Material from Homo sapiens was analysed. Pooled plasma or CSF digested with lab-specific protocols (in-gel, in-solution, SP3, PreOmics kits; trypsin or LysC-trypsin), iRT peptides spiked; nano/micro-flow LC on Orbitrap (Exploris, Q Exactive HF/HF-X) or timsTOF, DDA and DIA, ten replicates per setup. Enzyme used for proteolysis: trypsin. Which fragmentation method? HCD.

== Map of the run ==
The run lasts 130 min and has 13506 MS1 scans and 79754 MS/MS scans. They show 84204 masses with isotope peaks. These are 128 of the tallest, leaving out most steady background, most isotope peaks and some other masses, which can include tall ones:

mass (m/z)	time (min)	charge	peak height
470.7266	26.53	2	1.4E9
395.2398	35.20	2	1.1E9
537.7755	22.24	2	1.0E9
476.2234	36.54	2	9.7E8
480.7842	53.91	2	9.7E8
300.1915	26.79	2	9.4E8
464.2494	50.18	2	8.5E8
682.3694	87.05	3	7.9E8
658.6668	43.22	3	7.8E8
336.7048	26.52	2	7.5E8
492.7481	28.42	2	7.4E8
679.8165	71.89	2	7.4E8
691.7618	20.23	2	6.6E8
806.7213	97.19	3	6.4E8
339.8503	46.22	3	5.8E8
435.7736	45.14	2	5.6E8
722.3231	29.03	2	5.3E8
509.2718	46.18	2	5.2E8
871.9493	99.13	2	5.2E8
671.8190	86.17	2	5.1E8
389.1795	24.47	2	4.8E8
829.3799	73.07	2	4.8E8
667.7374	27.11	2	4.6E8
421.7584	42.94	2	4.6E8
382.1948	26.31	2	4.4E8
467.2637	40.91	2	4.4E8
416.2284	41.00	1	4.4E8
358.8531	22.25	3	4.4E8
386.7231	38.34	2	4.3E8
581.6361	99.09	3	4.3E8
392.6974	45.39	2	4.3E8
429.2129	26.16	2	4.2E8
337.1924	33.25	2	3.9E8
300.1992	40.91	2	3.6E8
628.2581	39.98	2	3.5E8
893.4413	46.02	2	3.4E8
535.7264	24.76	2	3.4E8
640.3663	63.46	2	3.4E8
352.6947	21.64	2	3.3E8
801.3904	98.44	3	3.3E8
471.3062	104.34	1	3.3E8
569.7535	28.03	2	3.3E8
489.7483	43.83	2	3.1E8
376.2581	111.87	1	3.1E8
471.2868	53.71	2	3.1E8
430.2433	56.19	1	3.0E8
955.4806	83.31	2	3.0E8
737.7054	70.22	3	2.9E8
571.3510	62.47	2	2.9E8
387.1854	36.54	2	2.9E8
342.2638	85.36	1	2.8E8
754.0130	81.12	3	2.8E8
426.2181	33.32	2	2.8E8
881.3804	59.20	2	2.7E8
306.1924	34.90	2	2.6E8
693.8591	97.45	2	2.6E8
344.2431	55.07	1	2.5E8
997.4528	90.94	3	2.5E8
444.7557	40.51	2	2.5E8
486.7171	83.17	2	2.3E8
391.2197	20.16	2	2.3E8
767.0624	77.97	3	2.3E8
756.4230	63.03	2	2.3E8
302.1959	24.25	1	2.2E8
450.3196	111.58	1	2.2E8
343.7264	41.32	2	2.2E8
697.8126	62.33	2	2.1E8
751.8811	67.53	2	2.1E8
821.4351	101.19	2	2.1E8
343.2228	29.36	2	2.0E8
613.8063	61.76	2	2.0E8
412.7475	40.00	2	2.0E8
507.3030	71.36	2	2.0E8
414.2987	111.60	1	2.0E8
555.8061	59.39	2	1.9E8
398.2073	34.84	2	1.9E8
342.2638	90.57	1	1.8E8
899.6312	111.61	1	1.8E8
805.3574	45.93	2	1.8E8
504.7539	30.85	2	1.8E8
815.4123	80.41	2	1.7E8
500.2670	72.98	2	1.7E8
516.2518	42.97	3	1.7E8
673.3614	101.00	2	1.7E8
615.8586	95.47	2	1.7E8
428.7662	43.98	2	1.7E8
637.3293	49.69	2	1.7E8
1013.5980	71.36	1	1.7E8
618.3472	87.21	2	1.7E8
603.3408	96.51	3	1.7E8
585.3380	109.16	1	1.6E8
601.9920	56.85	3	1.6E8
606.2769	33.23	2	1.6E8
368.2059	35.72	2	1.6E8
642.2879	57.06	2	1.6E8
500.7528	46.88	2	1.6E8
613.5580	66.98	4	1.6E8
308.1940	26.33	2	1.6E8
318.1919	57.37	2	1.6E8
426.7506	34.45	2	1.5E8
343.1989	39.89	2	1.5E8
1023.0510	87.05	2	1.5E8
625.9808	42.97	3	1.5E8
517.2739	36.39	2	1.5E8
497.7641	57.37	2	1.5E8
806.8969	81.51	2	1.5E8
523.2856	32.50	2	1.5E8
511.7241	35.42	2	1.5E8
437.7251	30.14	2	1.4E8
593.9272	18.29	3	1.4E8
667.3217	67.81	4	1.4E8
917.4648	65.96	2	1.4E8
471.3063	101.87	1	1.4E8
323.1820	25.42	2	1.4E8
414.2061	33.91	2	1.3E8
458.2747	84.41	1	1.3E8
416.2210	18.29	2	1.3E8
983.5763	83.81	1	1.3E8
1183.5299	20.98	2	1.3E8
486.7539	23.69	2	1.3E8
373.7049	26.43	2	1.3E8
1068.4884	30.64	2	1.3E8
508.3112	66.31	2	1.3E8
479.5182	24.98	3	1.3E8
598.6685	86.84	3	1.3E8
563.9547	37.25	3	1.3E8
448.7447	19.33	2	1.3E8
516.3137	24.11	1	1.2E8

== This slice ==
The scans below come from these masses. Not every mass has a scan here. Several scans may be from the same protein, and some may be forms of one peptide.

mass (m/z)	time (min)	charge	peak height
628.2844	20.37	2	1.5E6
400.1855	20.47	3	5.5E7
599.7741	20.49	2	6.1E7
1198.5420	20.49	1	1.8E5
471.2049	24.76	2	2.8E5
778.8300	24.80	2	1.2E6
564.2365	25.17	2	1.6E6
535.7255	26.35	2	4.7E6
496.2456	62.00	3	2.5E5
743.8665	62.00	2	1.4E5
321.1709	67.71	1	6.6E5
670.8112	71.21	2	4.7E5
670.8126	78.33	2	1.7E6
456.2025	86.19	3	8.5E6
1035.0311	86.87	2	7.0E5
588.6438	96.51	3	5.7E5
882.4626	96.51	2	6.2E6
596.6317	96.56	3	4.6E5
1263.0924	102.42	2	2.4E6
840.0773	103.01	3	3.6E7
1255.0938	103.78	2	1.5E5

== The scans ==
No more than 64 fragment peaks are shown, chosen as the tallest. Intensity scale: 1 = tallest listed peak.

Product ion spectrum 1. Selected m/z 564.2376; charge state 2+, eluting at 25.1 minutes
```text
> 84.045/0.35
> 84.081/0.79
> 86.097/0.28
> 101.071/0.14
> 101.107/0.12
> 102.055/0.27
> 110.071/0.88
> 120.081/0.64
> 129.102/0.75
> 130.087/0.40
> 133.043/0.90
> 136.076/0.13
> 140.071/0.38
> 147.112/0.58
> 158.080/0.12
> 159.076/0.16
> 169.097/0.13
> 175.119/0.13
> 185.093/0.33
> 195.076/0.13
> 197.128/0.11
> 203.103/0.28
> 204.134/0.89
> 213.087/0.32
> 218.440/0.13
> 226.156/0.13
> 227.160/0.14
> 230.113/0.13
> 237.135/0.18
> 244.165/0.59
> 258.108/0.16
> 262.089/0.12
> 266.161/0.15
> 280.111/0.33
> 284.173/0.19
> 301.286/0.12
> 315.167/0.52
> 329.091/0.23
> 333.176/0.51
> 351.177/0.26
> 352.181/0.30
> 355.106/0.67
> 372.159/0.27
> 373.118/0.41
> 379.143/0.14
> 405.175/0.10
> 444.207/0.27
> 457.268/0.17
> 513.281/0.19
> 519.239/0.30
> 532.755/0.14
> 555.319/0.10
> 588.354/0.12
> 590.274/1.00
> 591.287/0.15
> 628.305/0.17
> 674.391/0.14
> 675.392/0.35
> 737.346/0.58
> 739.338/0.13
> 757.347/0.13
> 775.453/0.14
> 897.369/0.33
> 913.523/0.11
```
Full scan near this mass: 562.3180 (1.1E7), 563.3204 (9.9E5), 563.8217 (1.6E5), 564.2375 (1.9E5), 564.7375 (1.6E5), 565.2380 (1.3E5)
Shortlist: {"ETC[+57.0215]FAE[+57.0215]EGK": "likely, 75%", "other": "long shot, 25%"}
Source protein: Albumin (ALB, P02768), if the peptide is right
Marked peaks: 84.045 = imm. E-H2O, 84.081 = imm. K-NH3, 101.107 = imm. K, 102.055 = a1, 120.081 = imm. F, 129.102 = y1-H2O, 130.087 = y1-NH3, 133.043 = imm. C(cam), 147.112 = y1, 203.103 = a2, 204.134 = y2, 213.087 = b2-H2O, 315.167 = y3-H2O, 333.176 = y3, 373.118 = b3-H2O, 379.143 = internal C[+57.0215]FA, 405.175 = internal FAE[+57.0215], 519.239 = y4, 590.274 = y5, 737.346 = y6, 897.369 = y7

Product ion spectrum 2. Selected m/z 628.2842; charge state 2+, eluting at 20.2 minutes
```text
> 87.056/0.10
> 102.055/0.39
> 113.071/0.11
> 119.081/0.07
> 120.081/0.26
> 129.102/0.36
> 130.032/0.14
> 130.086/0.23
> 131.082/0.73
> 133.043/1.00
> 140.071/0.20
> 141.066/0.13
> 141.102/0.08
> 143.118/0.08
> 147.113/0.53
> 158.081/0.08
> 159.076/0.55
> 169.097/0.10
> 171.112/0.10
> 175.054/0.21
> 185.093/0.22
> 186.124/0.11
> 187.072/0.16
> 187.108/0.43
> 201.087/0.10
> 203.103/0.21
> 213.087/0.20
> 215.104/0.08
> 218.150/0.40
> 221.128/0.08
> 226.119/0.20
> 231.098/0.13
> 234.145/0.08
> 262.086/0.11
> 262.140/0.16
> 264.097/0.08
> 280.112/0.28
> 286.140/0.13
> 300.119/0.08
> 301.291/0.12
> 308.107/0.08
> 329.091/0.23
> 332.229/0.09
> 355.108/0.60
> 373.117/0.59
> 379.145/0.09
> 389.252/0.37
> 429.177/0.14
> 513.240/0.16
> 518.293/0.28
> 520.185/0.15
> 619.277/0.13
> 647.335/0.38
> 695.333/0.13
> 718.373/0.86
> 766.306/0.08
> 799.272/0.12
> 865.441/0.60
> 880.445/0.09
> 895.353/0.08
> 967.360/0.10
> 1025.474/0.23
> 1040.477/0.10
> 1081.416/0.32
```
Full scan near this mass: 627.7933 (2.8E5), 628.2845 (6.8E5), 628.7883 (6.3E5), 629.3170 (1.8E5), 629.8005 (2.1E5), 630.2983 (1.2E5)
Shortlist: {"ETC[+57.0215]FAEEGK[+57.0215]K": "likely, 75%", "other": "long shot, 25%"}
Source protein: Albumin (ALB, P02768), if the peptide is right
Marked peaks: 102.055 = a1, 120.081 = imm. F, 129.102 = y1-H2O, 130.086 = y1-NH3, 133.043 = imm. C(cam), 147.113 = y1, 203.103 = a2, 213.087 = b2-H2O, 231.098 = b2, 332.229 = y2, 373.117 = b3-H2O, 379.145 = internal C[+57.0215]FA, 389.252 = y3, 513.240 = y8²⁺, 518.293 = y4, 520.185 = b4-H2O, 619.277 = parent-H2O²⁺, 647.335 = y5, 718.373 = y6, 865.441 = y7, 1025.474 = y8

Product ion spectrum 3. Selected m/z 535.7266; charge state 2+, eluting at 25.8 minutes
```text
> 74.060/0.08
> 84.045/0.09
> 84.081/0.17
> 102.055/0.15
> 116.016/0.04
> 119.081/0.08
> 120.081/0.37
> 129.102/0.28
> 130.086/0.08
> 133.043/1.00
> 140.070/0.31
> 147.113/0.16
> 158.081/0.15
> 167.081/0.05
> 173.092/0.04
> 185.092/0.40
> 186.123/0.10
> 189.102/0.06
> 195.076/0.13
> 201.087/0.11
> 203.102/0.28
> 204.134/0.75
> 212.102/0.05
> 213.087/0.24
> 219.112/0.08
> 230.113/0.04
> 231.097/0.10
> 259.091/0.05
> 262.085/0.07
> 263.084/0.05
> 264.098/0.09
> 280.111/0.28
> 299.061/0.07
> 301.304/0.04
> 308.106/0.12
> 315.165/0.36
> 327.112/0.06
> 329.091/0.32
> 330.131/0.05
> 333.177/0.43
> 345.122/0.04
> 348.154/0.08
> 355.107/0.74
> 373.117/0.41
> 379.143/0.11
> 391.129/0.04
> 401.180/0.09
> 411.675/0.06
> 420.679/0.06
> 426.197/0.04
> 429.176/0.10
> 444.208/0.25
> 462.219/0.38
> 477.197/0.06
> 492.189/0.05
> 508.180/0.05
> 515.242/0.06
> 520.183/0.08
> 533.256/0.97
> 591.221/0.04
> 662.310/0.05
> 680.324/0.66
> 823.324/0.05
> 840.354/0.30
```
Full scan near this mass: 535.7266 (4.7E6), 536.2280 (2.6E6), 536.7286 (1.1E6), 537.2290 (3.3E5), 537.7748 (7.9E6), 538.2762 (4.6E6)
Shortlist: {"ETC[+57.0215]FAEEGK": "near certain, 99%"}
Source protein: Albumin (ALB, P02768)
Marked peaks: 74.060 = imm. T, 84.045 = imm. E-H2O, 84.081 = imm. K-NH3, 102.055 = a1, 120.081 = imm. F, 129.102 = y1-H2O, 130.086 = y1-NH3, 133.043 = imm. C(cam), 147.113 = y1, 173.092 = internal AE-CO, 186.123 = y2-H2O, 201.087 = internal AE, 203.102 = a2, 204.134 = y2, 213.087 = b2-H2O, 219.112 = internal FA, 231.097 = b2, 259.091 = internal EE, 262.085 = internal TC[+57.0215], 280.111 = internal C[+57.0215]F-CO, 308.106 = internal C[+57.0215]F, 315.165 = y3-H2O, 330.131 = internal AEE, 333.177 = y3, 348.154 = internal FAE, 373.117 = b3-H2O, 379.143 = internal C[+57.0215]FA, 391.129 = b3, 411.675 = y7-H2O²⁺, 420.679 = y7²⁺, 444.208 = y4-H2O, 462.219 = y4, 477.197 = internal FAEE, 515.242 = y5-H2O, 520.183 = b4-H2O, 533.256 = y5, 591.221 = b5-H2O, 662.310 = y6-H2O, 680.324 = y6, 823.324 = y7-NH3, 840.354 = y7

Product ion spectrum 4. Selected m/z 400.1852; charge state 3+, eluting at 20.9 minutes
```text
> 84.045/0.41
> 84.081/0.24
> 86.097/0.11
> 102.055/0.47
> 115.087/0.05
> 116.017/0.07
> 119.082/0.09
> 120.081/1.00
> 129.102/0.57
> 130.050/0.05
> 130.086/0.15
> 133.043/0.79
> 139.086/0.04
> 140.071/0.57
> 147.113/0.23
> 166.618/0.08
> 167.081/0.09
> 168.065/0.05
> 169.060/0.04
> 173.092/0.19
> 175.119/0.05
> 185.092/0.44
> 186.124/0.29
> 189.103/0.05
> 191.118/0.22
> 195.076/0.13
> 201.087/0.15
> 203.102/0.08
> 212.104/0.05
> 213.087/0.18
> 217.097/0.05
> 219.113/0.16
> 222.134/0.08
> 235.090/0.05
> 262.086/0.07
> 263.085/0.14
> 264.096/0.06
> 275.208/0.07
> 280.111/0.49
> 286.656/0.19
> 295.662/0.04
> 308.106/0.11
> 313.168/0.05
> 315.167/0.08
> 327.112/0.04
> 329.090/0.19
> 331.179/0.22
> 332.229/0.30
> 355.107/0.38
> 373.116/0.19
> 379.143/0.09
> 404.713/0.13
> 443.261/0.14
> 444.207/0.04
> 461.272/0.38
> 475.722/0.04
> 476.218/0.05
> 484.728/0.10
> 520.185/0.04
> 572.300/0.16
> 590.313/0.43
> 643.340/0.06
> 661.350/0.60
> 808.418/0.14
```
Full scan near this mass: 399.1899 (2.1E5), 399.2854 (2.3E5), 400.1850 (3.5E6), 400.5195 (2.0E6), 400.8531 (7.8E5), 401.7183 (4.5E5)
Against scan 3, this peptide measures about 128.10 Da heavier. The peaks in common include scan 3's y1. Moved by the same mass: scan 3's y2 to 332.229 (y3 here), y3 to 461.272 (y4 here), y4 to 590.313 (y5 here), y5 to 661.350 (y6 here), y6 to 808.418 (y7 here).
Shortlist: {"ETC[+57.0215]FAEEGKK": "near certain, 99%"}
Source protein: Albumin (ALB, P02768)
Marked peaks: 84.045 = imm. E-H2O, 84.081 = imm. K-NH3, 102.055 = a1, 120.081 = imm. F, 129.102 = y1-H2O, 130.086 = y1-NH3, 133.043 = imm. C(cam), 147.113 = y1, 166.618 = y3²⁺, 173.092 = internal AE-CO, 186.124 = internal GK, 191.118 = internal FA-CO, 201.087 = internal AE, 203.102 = a2, 213.087 = b2-H2O, 219.113 = internal FA, 222.134 = y4-H2O²⁺, 262.086 = internal TC[+57.0215], 275.208 = y2, 280.111 = internal C[+57.0215]F-CO, 286.656 = y5-H2O²⁺, 295.662 = y5²⁺, 308.106 = internal C[+57.0215]F, 315.167 = internal EGK, 331.179 = y6²⁺, 332.229 = y3, 373.116 = b3-H2O, 379.143 = internal C[+57.0215]FA, 404.713 = y7²⁺, 443.261 = y4-H2O, 444.207 = internal EEGK, 461.272 = y4, 475.722 = y8-H2O²⁺, 476.218 = y8-NH3²⁺, 484.728 = y8²⁺, 520.185 = b4-H2O, 572.300 = y5-H2O, 590.313 = y5, 643.340 = y6-H2O, 661.350 = y6, 808.418 = y7

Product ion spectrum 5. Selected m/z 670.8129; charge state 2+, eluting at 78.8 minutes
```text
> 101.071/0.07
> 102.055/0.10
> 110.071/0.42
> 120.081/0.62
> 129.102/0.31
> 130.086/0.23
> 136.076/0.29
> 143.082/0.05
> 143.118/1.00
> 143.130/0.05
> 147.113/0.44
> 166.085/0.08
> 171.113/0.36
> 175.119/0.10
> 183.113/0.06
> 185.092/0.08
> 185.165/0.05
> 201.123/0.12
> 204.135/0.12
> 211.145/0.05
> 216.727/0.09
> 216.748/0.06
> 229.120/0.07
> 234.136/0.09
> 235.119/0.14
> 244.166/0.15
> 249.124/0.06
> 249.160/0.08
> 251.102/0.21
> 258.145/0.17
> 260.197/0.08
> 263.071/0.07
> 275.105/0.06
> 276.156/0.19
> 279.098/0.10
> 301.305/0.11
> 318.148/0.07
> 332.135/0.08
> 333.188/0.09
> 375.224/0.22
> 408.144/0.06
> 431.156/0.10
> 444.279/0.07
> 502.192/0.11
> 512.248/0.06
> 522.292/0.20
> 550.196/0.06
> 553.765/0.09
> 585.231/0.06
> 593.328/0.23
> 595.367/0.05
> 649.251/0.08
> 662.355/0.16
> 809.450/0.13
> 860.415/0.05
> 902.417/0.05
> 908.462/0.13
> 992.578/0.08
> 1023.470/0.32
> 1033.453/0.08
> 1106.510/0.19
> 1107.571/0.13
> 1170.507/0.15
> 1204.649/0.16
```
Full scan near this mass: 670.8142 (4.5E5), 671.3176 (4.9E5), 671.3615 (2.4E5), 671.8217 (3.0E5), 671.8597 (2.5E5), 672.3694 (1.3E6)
Shortlist: {"AVM[+15.9949]DD[-18.0106]FAAFVEK": "likely, 80%", "AVM[+15.9949]D[-18.0106]DFAAFVEK": "long shot, 5%", "other": "long shot, 15%"}
Source protein: Albumin (ALB, P02768)
Marked peaks, assuming the first: 102.055 = imm. E, 120.081 = imm. F, 129.102 = y1-H2O, 130.086 = y1-NH3, 143.082 = internal AA, 143.118 = a2, 147.113 = y1, 171.113 = b2, 201.123 = internal VE-CO, 229.120 = internal VE, 258.145 = y2-H2O, 263.071 = internal M[+15.9949]D, 276.156 = y2, 318.148 = b3, 375.224 = y3, 431.156 = internal DD[-18.0106]FA, 512.248 = y9²⁺, 522.292 = y4, 593.328 = y5, 1023.470 = y9, 1106.510 = y10-CH4SO, 1170.507 = y10

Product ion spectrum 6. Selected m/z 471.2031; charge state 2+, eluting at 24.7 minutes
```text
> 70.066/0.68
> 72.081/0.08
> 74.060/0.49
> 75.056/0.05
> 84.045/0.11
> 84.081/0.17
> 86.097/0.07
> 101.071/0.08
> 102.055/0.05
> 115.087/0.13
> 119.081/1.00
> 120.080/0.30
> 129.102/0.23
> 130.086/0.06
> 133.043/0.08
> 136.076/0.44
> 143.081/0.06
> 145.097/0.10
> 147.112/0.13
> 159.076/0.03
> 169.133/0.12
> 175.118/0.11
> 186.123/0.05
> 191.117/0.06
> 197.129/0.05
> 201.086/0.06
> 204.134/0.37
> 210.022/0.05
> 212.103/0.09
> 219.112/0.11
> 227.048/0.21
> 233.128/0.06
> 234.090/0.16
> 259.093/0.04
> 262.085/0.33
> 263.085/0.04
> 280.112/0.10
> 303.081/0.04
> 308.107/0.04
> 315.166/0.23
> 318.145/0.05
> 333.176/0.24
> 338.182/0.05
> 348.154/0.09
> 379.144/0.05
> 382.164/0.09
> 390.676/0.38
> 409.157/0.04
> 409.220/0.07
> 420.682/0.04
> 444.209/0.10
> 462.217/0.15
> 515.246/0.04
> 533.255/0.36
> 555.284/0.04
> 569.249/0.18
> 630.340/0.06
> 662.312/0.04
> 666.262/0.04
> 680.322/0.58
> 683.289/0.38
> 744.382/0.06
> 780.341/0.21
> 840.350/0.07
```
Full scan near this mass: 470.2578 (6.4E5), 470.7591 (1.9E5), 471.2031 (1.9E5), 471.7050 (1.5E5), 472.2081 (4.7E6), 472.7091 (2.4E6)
Compared with scan 3, this peptide measures about 129.05 Da lighter. Recurring here: scan 3's y1, y2, y3, y4, y5, y6, y7 and y7²⁺. Moved by the same mass: scan 3's b3 to 262.085 (b2 here).
Shortlist: {"TC[+57.0215]FAEEGK": "near certain, 99%"}
Source protein: Albumin (ALB, P02768)
Marked peaks: 74.060 = a1, 84.045 = imm. E-H2O, 84.081 = imm. K-NH3, 102.055 = imm. E, 120.080 = imm. F, 129.102 = y1-H2O, 130.086 = y1-NH3, 133.043 = imm. C(cam), 147.112 = y1, 186.123 = y2-H2O, 204.134 = y2, 234.090 = a2, 262.085 = b2, 315.166 = y3-H2O, 333.176 = y3, 348.154 = internal FAE, 379.144 = internal C[+57.0215]FA, 409.157 = b3, 420.682 = y7²⁺, 444.209 = y4-H2O, 462.217 = y4, 515.246 = y5-H2O, 533.255 = y5, 662.312 = y6-H2O, 680.322 = y6, 840.350 = y7

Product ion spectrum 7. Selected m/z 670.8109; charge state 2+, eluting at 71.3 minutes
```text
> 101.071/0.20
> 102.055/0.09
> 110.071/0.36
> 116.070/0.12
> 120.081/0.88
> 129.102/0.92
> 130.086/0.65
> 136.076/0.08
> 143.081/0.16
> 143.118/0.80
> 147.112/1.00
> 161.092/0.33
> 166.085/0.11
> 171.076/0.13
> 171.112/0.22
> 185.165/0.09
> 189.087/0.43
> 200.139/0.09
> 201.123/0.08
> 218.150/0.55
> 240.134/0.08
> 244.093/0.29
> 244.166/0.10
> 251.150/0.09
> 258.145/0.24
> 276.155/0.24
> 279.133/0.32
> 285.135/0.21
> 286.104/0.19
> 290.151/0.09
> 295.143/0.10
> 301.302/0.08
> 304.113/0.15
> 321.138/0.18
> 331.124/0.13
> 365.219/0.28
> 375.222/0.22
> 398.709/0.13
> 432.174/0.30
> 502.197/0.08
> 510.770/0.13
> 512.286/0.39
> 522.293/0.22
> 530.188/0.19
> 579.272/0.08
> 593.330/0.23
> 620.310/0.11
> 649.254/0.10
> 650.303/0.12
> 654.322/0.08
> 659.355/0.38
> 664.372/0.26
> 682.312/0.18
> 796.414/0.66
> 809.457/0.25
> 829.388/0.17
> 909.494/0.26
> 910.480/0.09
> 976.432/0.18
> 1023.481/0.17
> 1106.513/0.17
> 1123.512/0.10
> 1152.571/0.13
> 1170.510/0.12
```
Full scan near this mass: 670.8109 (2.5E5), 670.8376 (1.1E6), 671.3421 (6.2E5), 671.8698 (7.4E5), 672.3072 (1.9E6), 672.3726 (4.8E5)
Shortlist: {"AVM[+15.9949]DD[-18.0106]FAAFVEK": "toss-up, 45%", "AVM[+15.9949]D[-18.0106]DFAAFVEK": "toss-up, 45%"}
Source protein: Albumin (ALB, P02768)
Marked peaks, assuming the first: 102.055 = imm. E, 120.081 = imm. F, 129.102 = y1-H2O, 130.086 = y1-NH3, 143.118 = a2, 147.112 = y1, 171.112 = b2, 258.145 = y2-H2O, 276.155 = y2, 290.151 = a3, 375.222 = y3, 502.197 = a5, 522.293 = y4, 530.188 = b5, 593.330 = y5, 664.372 = y6, 1023.481 = y9, 1106.513 = y10-CH4SO, 1170.510 = y10

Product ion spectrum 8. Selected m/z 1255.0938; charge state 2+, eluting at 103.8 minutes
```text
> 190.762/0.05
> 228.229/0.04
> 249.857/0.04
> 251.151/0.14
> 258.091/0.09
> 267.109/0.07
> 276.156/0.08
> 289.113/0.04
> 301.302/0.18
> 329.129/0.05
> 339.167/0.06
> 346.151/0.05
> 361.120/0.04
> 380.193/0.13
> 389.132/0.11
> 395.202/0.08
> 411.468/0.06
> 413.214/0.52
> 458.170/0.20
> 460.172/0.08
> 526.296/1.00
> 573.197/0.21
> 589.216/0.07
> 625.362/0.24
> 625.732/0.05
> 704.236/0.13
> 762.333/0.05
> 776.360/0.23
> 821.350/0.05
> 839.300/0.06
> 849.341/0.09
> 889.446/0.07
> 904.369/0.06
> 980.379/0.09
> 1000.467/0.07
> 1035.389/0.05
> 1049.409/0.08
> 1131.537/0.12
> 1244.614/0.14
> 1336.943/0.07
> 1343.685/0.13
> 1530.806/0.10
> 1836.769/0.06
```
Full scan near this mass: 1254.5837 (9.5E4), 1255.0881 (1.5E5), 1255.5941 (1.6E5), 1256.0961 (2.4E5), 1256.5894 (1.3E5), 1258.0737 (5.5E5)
Shortlist: {"MPC[+57.0215]AEDYLSVVLNQLC[+47.9847]VLHEK": "very likely, 90%"}
Source protein: Albumin (ALB, P02768)
Marked peaks: 251.151 = internal LH, 258.091 = internal PC[+57.0215], 267.109 = internal HE, 276.156 = y2, 329.129 = internal PC[+57.0215]A, 361.120 = internal C[+57.0215]AE, 380.193 = internal LHE, 389.132 = b3, 395.202 = y3-H2O, 413.214 = y3, 458.170 = internal PC[+57.0215]AE, 460.172 = b4, 526.296 = y4, 573.197 = internal PC[+57.0215]AED, 589.216 = b5, 625.362 = y5, 704.236 = b6, 776.360 = y6, 889.446 = y7, 980.379 = b8, 1000.467 = y8-NH3, 1049.409 = b9-H2O, 1131.537 = y9, 1244.614 = y10, 1343.685 = y11

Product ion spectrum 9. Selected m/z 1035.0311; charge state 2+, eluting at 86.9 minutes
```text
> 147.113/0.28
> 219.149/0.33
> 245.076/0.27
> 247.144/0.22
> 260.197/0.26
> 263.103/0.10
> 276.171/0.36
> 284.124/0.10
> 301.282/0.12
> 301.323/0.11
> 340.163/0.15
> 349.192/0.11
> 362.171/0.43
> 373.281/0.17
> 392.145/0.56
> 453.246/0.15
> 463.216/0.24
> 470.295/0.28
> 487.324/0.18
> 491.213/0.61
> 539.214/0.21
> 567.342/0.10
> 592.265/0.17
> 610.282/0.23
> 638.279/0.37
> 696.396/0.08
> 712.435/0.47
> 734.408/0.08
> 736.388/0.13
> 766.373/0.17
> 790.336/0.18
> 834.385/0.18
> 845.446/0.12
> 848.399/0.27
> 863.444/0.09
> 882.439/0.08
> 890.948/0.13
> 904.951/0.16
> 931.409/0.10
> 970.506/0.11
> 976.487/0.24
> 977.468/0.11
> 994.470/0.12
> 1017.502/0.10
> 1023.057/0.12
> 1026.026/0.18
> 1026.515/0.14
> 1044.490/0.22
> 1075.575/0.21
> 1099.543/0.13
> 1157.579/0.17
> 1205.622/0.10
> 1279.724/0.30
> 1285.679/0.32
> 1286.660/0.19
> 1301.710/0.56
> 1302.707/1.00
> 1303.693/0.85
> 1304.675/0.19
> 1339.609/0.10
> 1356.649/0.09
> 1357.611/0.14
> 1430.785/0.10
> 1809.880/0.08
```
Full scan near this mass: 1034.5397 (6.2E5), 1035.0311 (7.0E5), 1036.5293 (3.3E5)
Shortlist: {"VFDEFKPLVEEPQNLIK, carrying an aluminium ion in place of three protons (+23.958 Da) at an undetermined site": "very likely, 90%"}
Source protein: Albumin (ALB, P02768)
Marked peaks: 147.113 = y1, 219.149 = a2, 245.076 = internal DE, 247.144 = b2, 260.197 = y2, 263.103 = internal FD, 276.171 = internal FK, 340.163 = internal PQN, 362.171 = b3, 373.281 = y3, 392.145 = internal FDE, 453.246 = internal PQNL, 463.216 = a4, 470.295 = y4-NH3, 487.324 = y4, 491.213 = b4, 539.214 = internal FDEF, 638.279 = b5, 712.435 = y6, 766.373 = b6, 845.446 = y14-H2O²⁺, 863.444 = b7, 976.487 = y8-H2O, 977.468 = y8-NH3, 994.470 = y8, 1026.026 = parent-H2O²⁺, 1026.515 = parent-NH3²⁺, 1075.575 = b9, 1285.679 = y11-H2O, 1286.660 = y11-NH3, 1303.693 = y11, 1339.609 = b11-H2O, 1357.611 = b11, 1809.880 = b15

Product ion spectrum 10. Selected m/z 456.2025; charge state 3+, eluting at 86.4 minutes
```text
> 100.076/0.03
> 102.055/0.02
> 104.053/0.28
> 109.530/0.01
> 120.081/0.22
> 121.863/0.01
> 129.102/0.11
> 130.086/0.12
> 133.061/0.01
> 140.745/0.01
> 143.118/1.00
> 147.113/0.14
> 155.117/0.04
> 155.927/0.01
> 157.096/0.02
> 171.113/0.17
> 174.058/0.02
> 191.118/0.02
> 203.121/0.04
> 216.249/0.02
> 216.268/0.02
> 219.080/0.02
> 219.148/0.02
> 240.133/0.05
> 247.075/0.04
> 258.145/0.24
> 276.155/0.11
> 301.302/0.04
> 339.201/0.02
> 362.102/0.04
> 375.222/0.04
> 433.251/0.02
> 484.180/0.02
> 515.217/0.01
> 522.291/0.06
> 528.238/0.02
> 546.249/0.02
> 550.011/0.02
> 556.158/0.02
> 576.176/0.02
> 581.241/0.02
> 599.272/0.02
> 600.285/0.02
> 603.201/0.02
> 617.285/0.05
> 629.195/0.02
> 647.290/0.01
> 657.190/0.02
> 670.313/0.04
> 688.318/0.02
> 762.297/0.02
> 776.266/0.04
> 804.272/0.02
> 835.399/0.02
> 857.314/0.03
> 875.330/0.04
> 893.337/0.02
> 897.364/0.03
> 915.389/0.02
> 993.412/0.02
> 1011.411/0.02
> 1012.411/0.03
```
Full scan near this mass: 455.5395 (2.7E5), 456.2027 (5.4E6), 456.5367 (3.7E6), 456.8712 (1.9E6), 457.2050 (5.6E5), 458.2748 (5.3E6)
Shortlist: no reliable match

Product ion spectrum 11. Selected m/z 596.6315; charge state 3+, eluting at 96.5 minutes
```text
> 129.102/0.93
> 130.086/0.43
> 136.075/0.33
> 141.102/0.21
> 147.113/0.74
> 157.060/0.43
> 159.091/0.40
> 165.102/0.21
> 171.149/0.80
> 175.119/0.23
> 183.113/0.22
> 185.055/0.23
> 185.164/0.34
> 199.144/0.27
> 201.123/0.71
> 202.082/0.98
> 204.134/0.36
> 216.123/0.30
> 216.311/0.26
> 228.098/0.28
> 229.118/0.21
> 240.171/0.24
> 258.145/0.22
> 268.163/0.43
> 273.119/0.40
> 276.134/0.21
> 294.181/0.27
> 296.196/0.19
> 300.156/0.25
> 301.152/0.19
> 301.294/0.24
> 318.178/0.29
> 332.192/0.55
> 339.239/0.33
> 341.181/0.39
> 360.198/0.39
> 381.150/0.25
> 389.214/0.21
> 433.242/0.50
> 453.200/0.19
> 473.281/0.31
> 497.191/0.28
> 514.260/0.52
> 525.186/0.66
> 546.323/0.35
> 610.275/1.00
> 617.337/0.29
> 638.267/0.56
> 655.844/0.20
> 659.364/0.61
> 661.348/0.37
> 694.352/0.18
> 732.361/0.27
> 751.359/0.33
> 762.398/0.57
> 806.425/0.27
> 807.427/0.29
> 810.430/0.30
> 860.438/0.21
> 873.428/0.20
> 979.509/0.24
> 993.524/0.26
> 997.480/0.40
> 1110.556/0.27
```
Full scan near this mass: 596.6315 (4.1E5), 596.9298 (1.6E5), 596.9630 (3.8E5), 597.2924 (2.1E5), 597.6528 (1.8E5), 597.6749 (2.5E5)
Shortlist: {"SNALDIIFQTDLTGQK plus an aluminium ion in place of three protons (+23.958 Da), site not determined": "very likely, 90%"}
Source protein: Complement C1s subcomponent (C1S, P09871)
Marked peaks: 129.102 = y1-H2O, 130.086 = y1-NH3, 147.113 = y1, 185.055 = b2-NH3, 202.082 = b2, 258.145 = y2-NH3, 273.119 = b3, 332.192 = y3, 389.214 = internal IFQ, 433.242 = y4, 497.191 = a5, 525.186 = b5, 546.323 = y5, 610.275 = a6, 638.267 = b6, 661.348 = y6, 751.359 = b7, 762.398 = y7, 873.428 = y8-NH3

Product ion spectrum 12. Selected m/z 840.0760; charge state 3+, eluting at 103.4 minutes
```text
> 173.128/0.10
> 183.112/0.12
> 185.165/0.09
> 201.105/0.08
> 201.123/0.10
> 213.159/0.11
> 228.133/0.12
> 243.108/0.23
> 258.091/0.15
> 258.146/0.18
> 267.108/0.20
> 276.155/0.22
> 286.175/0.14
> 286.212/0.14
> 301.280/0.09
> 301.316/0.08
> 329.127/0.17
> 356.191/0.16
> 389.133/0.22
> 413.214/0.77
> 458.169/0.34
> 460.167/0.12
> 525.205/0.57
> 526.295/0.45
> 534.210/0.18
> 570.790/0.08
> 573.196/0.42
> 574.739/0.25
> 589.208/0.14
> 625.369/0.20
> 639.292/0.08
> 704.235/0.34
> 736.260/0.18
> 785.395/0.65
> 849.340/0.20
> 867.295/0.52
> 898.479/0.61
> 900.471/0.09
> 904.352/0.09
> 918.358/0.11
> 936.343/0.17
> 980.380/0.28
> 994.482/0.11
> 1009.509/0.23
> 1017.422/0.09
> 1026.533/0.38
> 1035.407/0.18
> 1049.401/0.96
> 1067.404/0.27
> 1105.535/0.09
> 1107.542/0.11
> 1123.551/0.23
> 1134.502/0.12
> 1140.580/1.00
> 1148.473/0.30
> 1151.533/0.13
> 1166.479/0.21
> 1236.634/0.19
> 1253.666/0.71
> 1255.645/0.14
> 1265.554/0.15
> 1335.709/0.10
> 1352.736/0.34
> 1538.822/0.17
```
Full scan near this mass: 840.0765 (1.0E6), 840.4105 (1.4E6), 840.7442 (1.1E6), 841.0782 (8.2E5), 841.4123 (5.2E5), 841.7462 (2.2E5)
Compared with scan 8, the neutral mass is about 9.03 Da heavier. Shared peaks include that scan's b4, b5, b6, b8, y2, y3, y4 and y5. Moved by the same mass: that scan's y6 to 785.395, y7 to 898.479, y9 to 1140.580, y10 to 1253.666, y11 to 1352.736.
Shortlist: {"MPC[+57.0215]AEDYLSVVLNQLC[+57.0215]VLHEK": "likely, 65%", "PMC[+57.0215]AEDYLSVVLNQLC[+57.0215]VLHEK": "long shot, 35%"}
Source protein: Albumin (ALB, P02768), if the peptide is right
Marked peaks, assuming the first: 173.128 = internal LS-CO, 183.112 = internal LS-H2O, 185.165 = internal VL-CO, 201.105 = a2, 201.123 = internal LS, 213.159 = internal VL, 228.133 = internal LN, 243.108 = internal NQ, 258.091 = internal PC[+57.0215], 258.146 = y2-H2O, 267.108 = internal HE, 276.155 = y2, 286.175 = internal SVV, 329.127 = internal PC[+57.0215]A, 356.191 = internal LNQ, 389.133 = b3, 413.214 = y3, 458.169 = internal PC[+57.0215]AE, 460.167 = b4, 526.295 = y4, 570.790 = y9²⁺, 573.196 = internal PC[+57.0215]AED, 589.208 = b5, 625.369 = y5, 704.235 = b6, 736.260 = internal PC[+57.0215]AEDY, 785.395 = y6, 867.295 = b7, 898.479 = y7, 980.380 = b8, 1009.509 = y8-NH3, 1026.533 = y8, 1049.401 = b9-H2O, 1067.404 = b9, 1123.551 = y9-NH3, 1140.580 = y9, 1148.473 = b10-H2O, 1166.479 = b10, 1236.634 = y10-NH3, 1253.666 = y10, 1265.554 = b11, 1335.709 = y11-NH3, 1352.736 = y11, 1538.822 = y13

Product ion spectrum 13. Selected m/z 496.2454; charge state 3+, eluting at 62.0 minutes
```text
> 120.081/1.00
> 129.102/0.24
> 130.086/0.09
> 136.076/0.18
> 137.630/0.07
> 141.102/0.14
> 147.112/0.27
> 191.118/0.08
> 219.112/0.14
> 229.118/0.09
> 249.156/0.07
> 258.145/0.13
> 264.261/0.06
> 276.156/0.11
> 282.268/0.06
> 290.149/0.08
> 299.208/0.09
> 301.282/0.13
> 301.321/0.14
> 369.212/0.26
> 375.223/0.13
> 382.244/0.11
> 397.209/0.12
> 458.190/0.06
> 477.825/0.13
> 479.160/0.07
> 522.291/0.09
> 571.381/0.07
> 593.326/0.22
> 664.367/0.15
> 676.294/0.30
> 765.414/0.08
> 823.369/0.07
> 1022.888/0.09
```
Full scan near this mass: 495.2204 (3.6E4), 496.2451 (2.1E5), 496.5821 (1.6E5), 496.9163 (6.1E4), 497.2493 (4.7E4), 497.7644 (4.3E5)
Shortlist: {"KAVM[+15.9949]DDFAAFVEK": "near certain, 99%"}
Source protein: Albumin (ALB, P02768)
Marked peaks: 120.081 = imm. F, 129.102 = y1-H2O, 130.086 = y1-NH3, 141.102 = b3-H2O²⁺, 147.112 = y1, 191.118 = internal FA-CO, 219.112 = internal FA, 229.118 = internal VE, 258.145 = y2-H2O, 276.156 = y2, 290.149 = internal FAA, 299.208 = b3, 375.223 = y3, 382.244 = b4-CH4SO, 397.209 = y7-H2O²⁺, 522.291 = y4, 593.326 = y5, 664.367 = y6, 676.294 = b6, 823.369 = b7

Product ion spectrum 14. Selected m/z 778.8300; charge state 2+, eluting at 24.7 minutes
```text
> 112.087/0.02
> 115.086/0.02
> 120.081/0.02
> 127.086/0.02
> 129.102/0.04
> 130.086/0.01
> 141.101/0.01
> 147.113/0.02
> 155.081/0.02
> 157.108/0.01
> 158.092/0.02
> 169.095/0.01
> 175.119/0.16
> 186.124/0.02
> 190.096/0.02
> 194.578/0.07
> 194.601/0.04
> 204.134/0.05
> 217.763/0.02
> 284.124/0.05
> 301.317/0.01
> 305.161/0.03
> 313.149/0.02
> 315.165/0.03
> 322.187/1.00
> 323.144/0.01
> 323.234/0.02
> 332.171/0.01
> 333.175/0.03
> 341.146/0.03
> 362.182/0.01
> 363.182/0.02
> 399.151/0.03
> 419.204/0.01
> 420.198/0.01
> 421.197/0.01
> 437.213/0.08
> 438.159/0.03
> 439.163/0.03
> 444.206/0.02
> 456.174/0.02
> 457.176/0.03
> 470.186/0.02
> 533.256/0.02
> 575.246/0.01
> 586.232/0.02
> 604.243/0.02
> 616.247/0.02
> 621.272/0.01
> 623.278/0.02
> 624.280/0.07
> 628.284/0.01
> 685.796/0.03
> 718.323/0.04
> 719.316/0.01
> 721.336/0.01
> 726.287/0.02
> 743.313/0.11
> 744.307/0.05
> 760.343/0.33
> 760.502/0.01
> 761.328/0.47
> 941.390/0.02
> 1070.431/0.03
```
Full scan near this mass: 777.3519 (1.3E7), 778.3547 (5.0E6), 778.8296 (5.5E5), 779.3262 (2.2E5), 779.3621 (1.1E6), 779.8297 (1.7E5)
Shortlist: {"ADDK[+57.0215]ETC[+57.0215]FAEEGK": "toss-up, 40%", "other": "toss-up, 60%"}
Source protein: Albumin (ALB, P02768), if the peptide is right
Marked peaks: 120.081 = imm. F, 129.102 = y1-H2O, 130.086 = y1-NH3, 147.113 = y1, 186.124 = y2-H2O, 204.134 = y2, 315.165 = y3-H2O, 333.175 = y3, 439.163 = b7²⁺, 444.206 = y4-H2O, 470.186 = b4-NH3, 533.256 = y5, 616.247 = b5, 628.284 = y10²⁺, 685.796 = y11²⁺, 743.313 = y12²⁺, 941.390 = y8, 1070.431 = y9

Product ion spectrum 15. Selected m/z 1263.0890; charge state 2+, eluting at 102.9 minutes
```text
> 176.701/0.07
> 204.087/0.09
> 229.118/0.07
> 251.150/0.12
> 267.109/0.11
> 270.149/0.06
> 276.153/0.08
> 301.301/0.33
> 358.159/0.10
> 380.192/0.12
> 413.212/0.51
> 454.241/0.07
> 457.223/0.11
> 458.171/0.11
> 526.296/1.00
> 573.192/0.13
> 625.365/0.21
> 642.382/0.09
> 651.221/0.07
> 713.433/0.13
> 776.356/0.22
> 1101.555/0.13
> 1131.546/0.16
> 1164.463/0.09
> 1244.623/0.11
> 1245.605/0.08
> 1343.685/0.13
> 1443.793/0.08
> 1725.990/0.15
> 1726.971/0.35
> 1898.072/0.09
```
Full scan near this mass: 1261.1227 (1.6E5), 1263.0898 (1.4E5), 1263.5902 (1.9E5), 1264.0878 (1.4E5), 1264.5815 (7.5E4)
Shortlist: {"M[+15.9949]PC[+57.0215]AEDYLSVVLNQLC[+47.9847]VLHEK": "toss-up, 40%", "other": "toss-up, 60%"}
Source protein: Albumin (ALB, P02768), if the peptide is right
Marked peaks: 251.150 = internal LH, 267.109 = internal HE, 276.153 = y2, 380.192 = internal LHE, 413.212 = y3, 458.171 = internal PC[+57.0215]AE, 526.296 = y4, 573.192 = internal PC[+57.0215]AED, 625.365 = y5, 776.356 = y6, 1131.546 = y9, 1164.463 = b10-H2O, 1244.623 = y10, 1343.685 = y11

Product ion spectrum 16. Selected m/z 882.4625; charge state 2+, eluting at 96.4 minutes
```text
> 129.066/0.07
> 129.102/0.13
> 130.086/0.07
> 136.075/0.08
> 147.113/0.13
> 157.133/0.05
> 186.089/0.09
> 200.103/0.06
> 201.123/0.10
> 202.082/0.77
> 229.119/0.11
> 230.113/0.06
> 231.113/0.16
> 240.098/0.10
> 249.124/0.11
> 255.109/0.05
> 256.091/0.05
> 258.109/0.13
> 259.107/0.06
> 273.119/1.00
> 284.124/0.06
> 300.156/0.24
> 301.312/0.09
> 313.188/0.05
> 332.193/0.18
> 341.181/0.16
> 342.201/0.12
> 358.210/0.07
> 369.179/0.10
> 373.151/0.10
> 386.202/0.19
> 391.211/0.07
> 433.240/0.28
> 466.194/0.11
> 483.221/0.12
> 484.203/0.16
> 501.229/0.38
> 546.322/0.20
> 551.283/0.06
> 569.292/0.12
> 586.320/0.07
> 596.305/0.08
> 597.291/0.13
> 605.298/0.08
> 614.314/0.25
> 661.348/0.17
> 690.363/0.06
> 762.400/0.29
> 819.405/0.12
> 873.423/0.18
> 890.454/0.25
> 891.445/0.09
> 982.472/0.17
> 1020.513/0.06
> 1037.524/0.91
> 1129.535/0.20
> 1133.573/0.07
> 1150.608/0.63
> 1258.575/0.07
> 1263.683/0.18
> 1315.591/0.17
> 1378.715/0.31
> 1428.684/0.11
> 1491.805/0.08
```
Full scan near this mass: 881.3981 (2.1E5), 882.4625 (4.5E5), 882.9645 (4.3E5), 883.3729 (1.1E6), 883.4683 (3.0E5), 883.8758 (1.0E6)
Against scan 11, this peptide measures about 23.96 Da lighter. Shared peaks include that scan's b2, b3, y1, y3, y4, y5, y6 and y7. Moved by the same mass: that scan's b5 to 501.229, b6 to 614.314.
Shortlist: {"SNALDIIFQTDLTGQK": "near certain, 99%"}
Source protein: Complement C1s subcomponent (C1S, P09871)
Marked peaks: 129.102 = y1-H2O, 130.086 = y1-NH3, 147.113 = y1, 186.089 = internal NA, 201.123 = internal LD-CO, 202.082 = b2, 229.119 = internal LD, 230.113 = internal QT, 255.109 = b3-H2O, 256.091 = b3-NH3, 273.119 = b3, 300.156 = internal ALD, 332.193 = y3, 342.201 = internal LDI, 358.210 = a4, 369.179 = b4-NH3, 386.202 = b4, 433.240 = y4, 483.221 = b5-H2O, 484.203 = b5-NH3, 501.229 = b5, 546.322 = y5, 586.320 = a6, 596.305 = b6-H2O, 597.291 = b6-NH3, 614.314 = b6, 661.348 = y6, 762.400 = y7, 873.423 = y8-NH3, 890.454 = y8, 1037.524 = y9, 1133.573 = y10-NH3, 1150.608 = y10, 1263.683 = y11, 1378.715 = y12, 1491.805 = y13

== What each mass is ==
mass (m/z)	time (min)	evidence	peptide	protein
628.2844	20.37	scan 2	ETC[+57.0215]FAEEGK[+57.0215]K (uncertain)	ALB, if the peptide is right
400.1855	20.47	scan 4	ETC[+57.0215]FAEEGKK	ALB
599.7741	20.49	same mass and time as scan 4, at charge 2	ETC[+57.0215]FAEEGKK	ALB
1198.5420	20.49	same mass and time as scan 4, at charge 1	ETC[+57.0215]FAEEGKK	ALB
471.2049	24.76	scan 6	TC[+57.0215]FAEEGK	ALB
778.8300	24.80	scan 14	ADDK[+57.0215]ETC[+57.0215]FAEEGK (only a guess)	ALB, if the peptide is right
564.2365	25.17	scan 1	ETC[+57.0215]FAE[+57.0215]EGK (uncertain)	ALB, if the peptide is right
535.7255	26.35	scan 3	ETC[+57.0215]FAEEGK	ALB
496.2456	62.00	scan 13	KAVM[+15.9949]DDFAAFVEK	ALB
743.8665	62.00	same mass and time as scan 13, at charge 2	KAVM[+15.9949]DDFAAFVEK	ALB
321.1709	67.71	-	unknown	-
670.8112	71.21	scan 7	AVM[+15.9949]DD[-18.0106]FAAFVEK (site uncertain)	ALB
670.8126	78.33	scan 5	AVM[+15.9949]DD[-18.0106]FAAFVEK (site uncertain)	ALB
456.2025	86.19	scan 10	unknown	-
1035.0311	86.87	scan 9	VFDEFKPLVEEPQNLIK plus an aluminium ion in place of three protons (+23.958 Da), site not determined	ALB
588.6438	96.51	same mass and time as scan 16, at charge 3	SNALDIIFQTDLTGQK	C1S
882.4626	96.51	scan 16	SNALDIIFQTDLTGQK	C1S
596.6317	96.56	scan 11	SNALDIIFQTDLTGQK with an aluminium ion in place of three protons (+23.958 Da); the site is not settled	C1S
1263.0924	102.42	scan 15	M[+15.9949]PC[+57.0215]AEDYLSVVLNQLC[+47.9847]VLHEK (only a guess)	ALB, if the peptide is right
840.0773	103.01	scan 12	MPC[+57.0215]AEDYLSVVLNQLC[+57.0215]VLHEK (uncertain)	ALB, if the peptide is right
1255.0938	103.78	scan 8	MPC[+57.0215]AEDYLSVVLNQLC[+47.9847]VLHEK	ALB

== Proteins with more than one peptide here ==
- Scans 3, 4, 5, 6, 7, 8, 9 and 13: 7 peptides of Albumin (ALB, P02768). These scans cover residues 397-413, 470-490, 569-581 and 589-598 of its 609 residues. Scans 1, 2, 12, 14 and 15 may belong here too.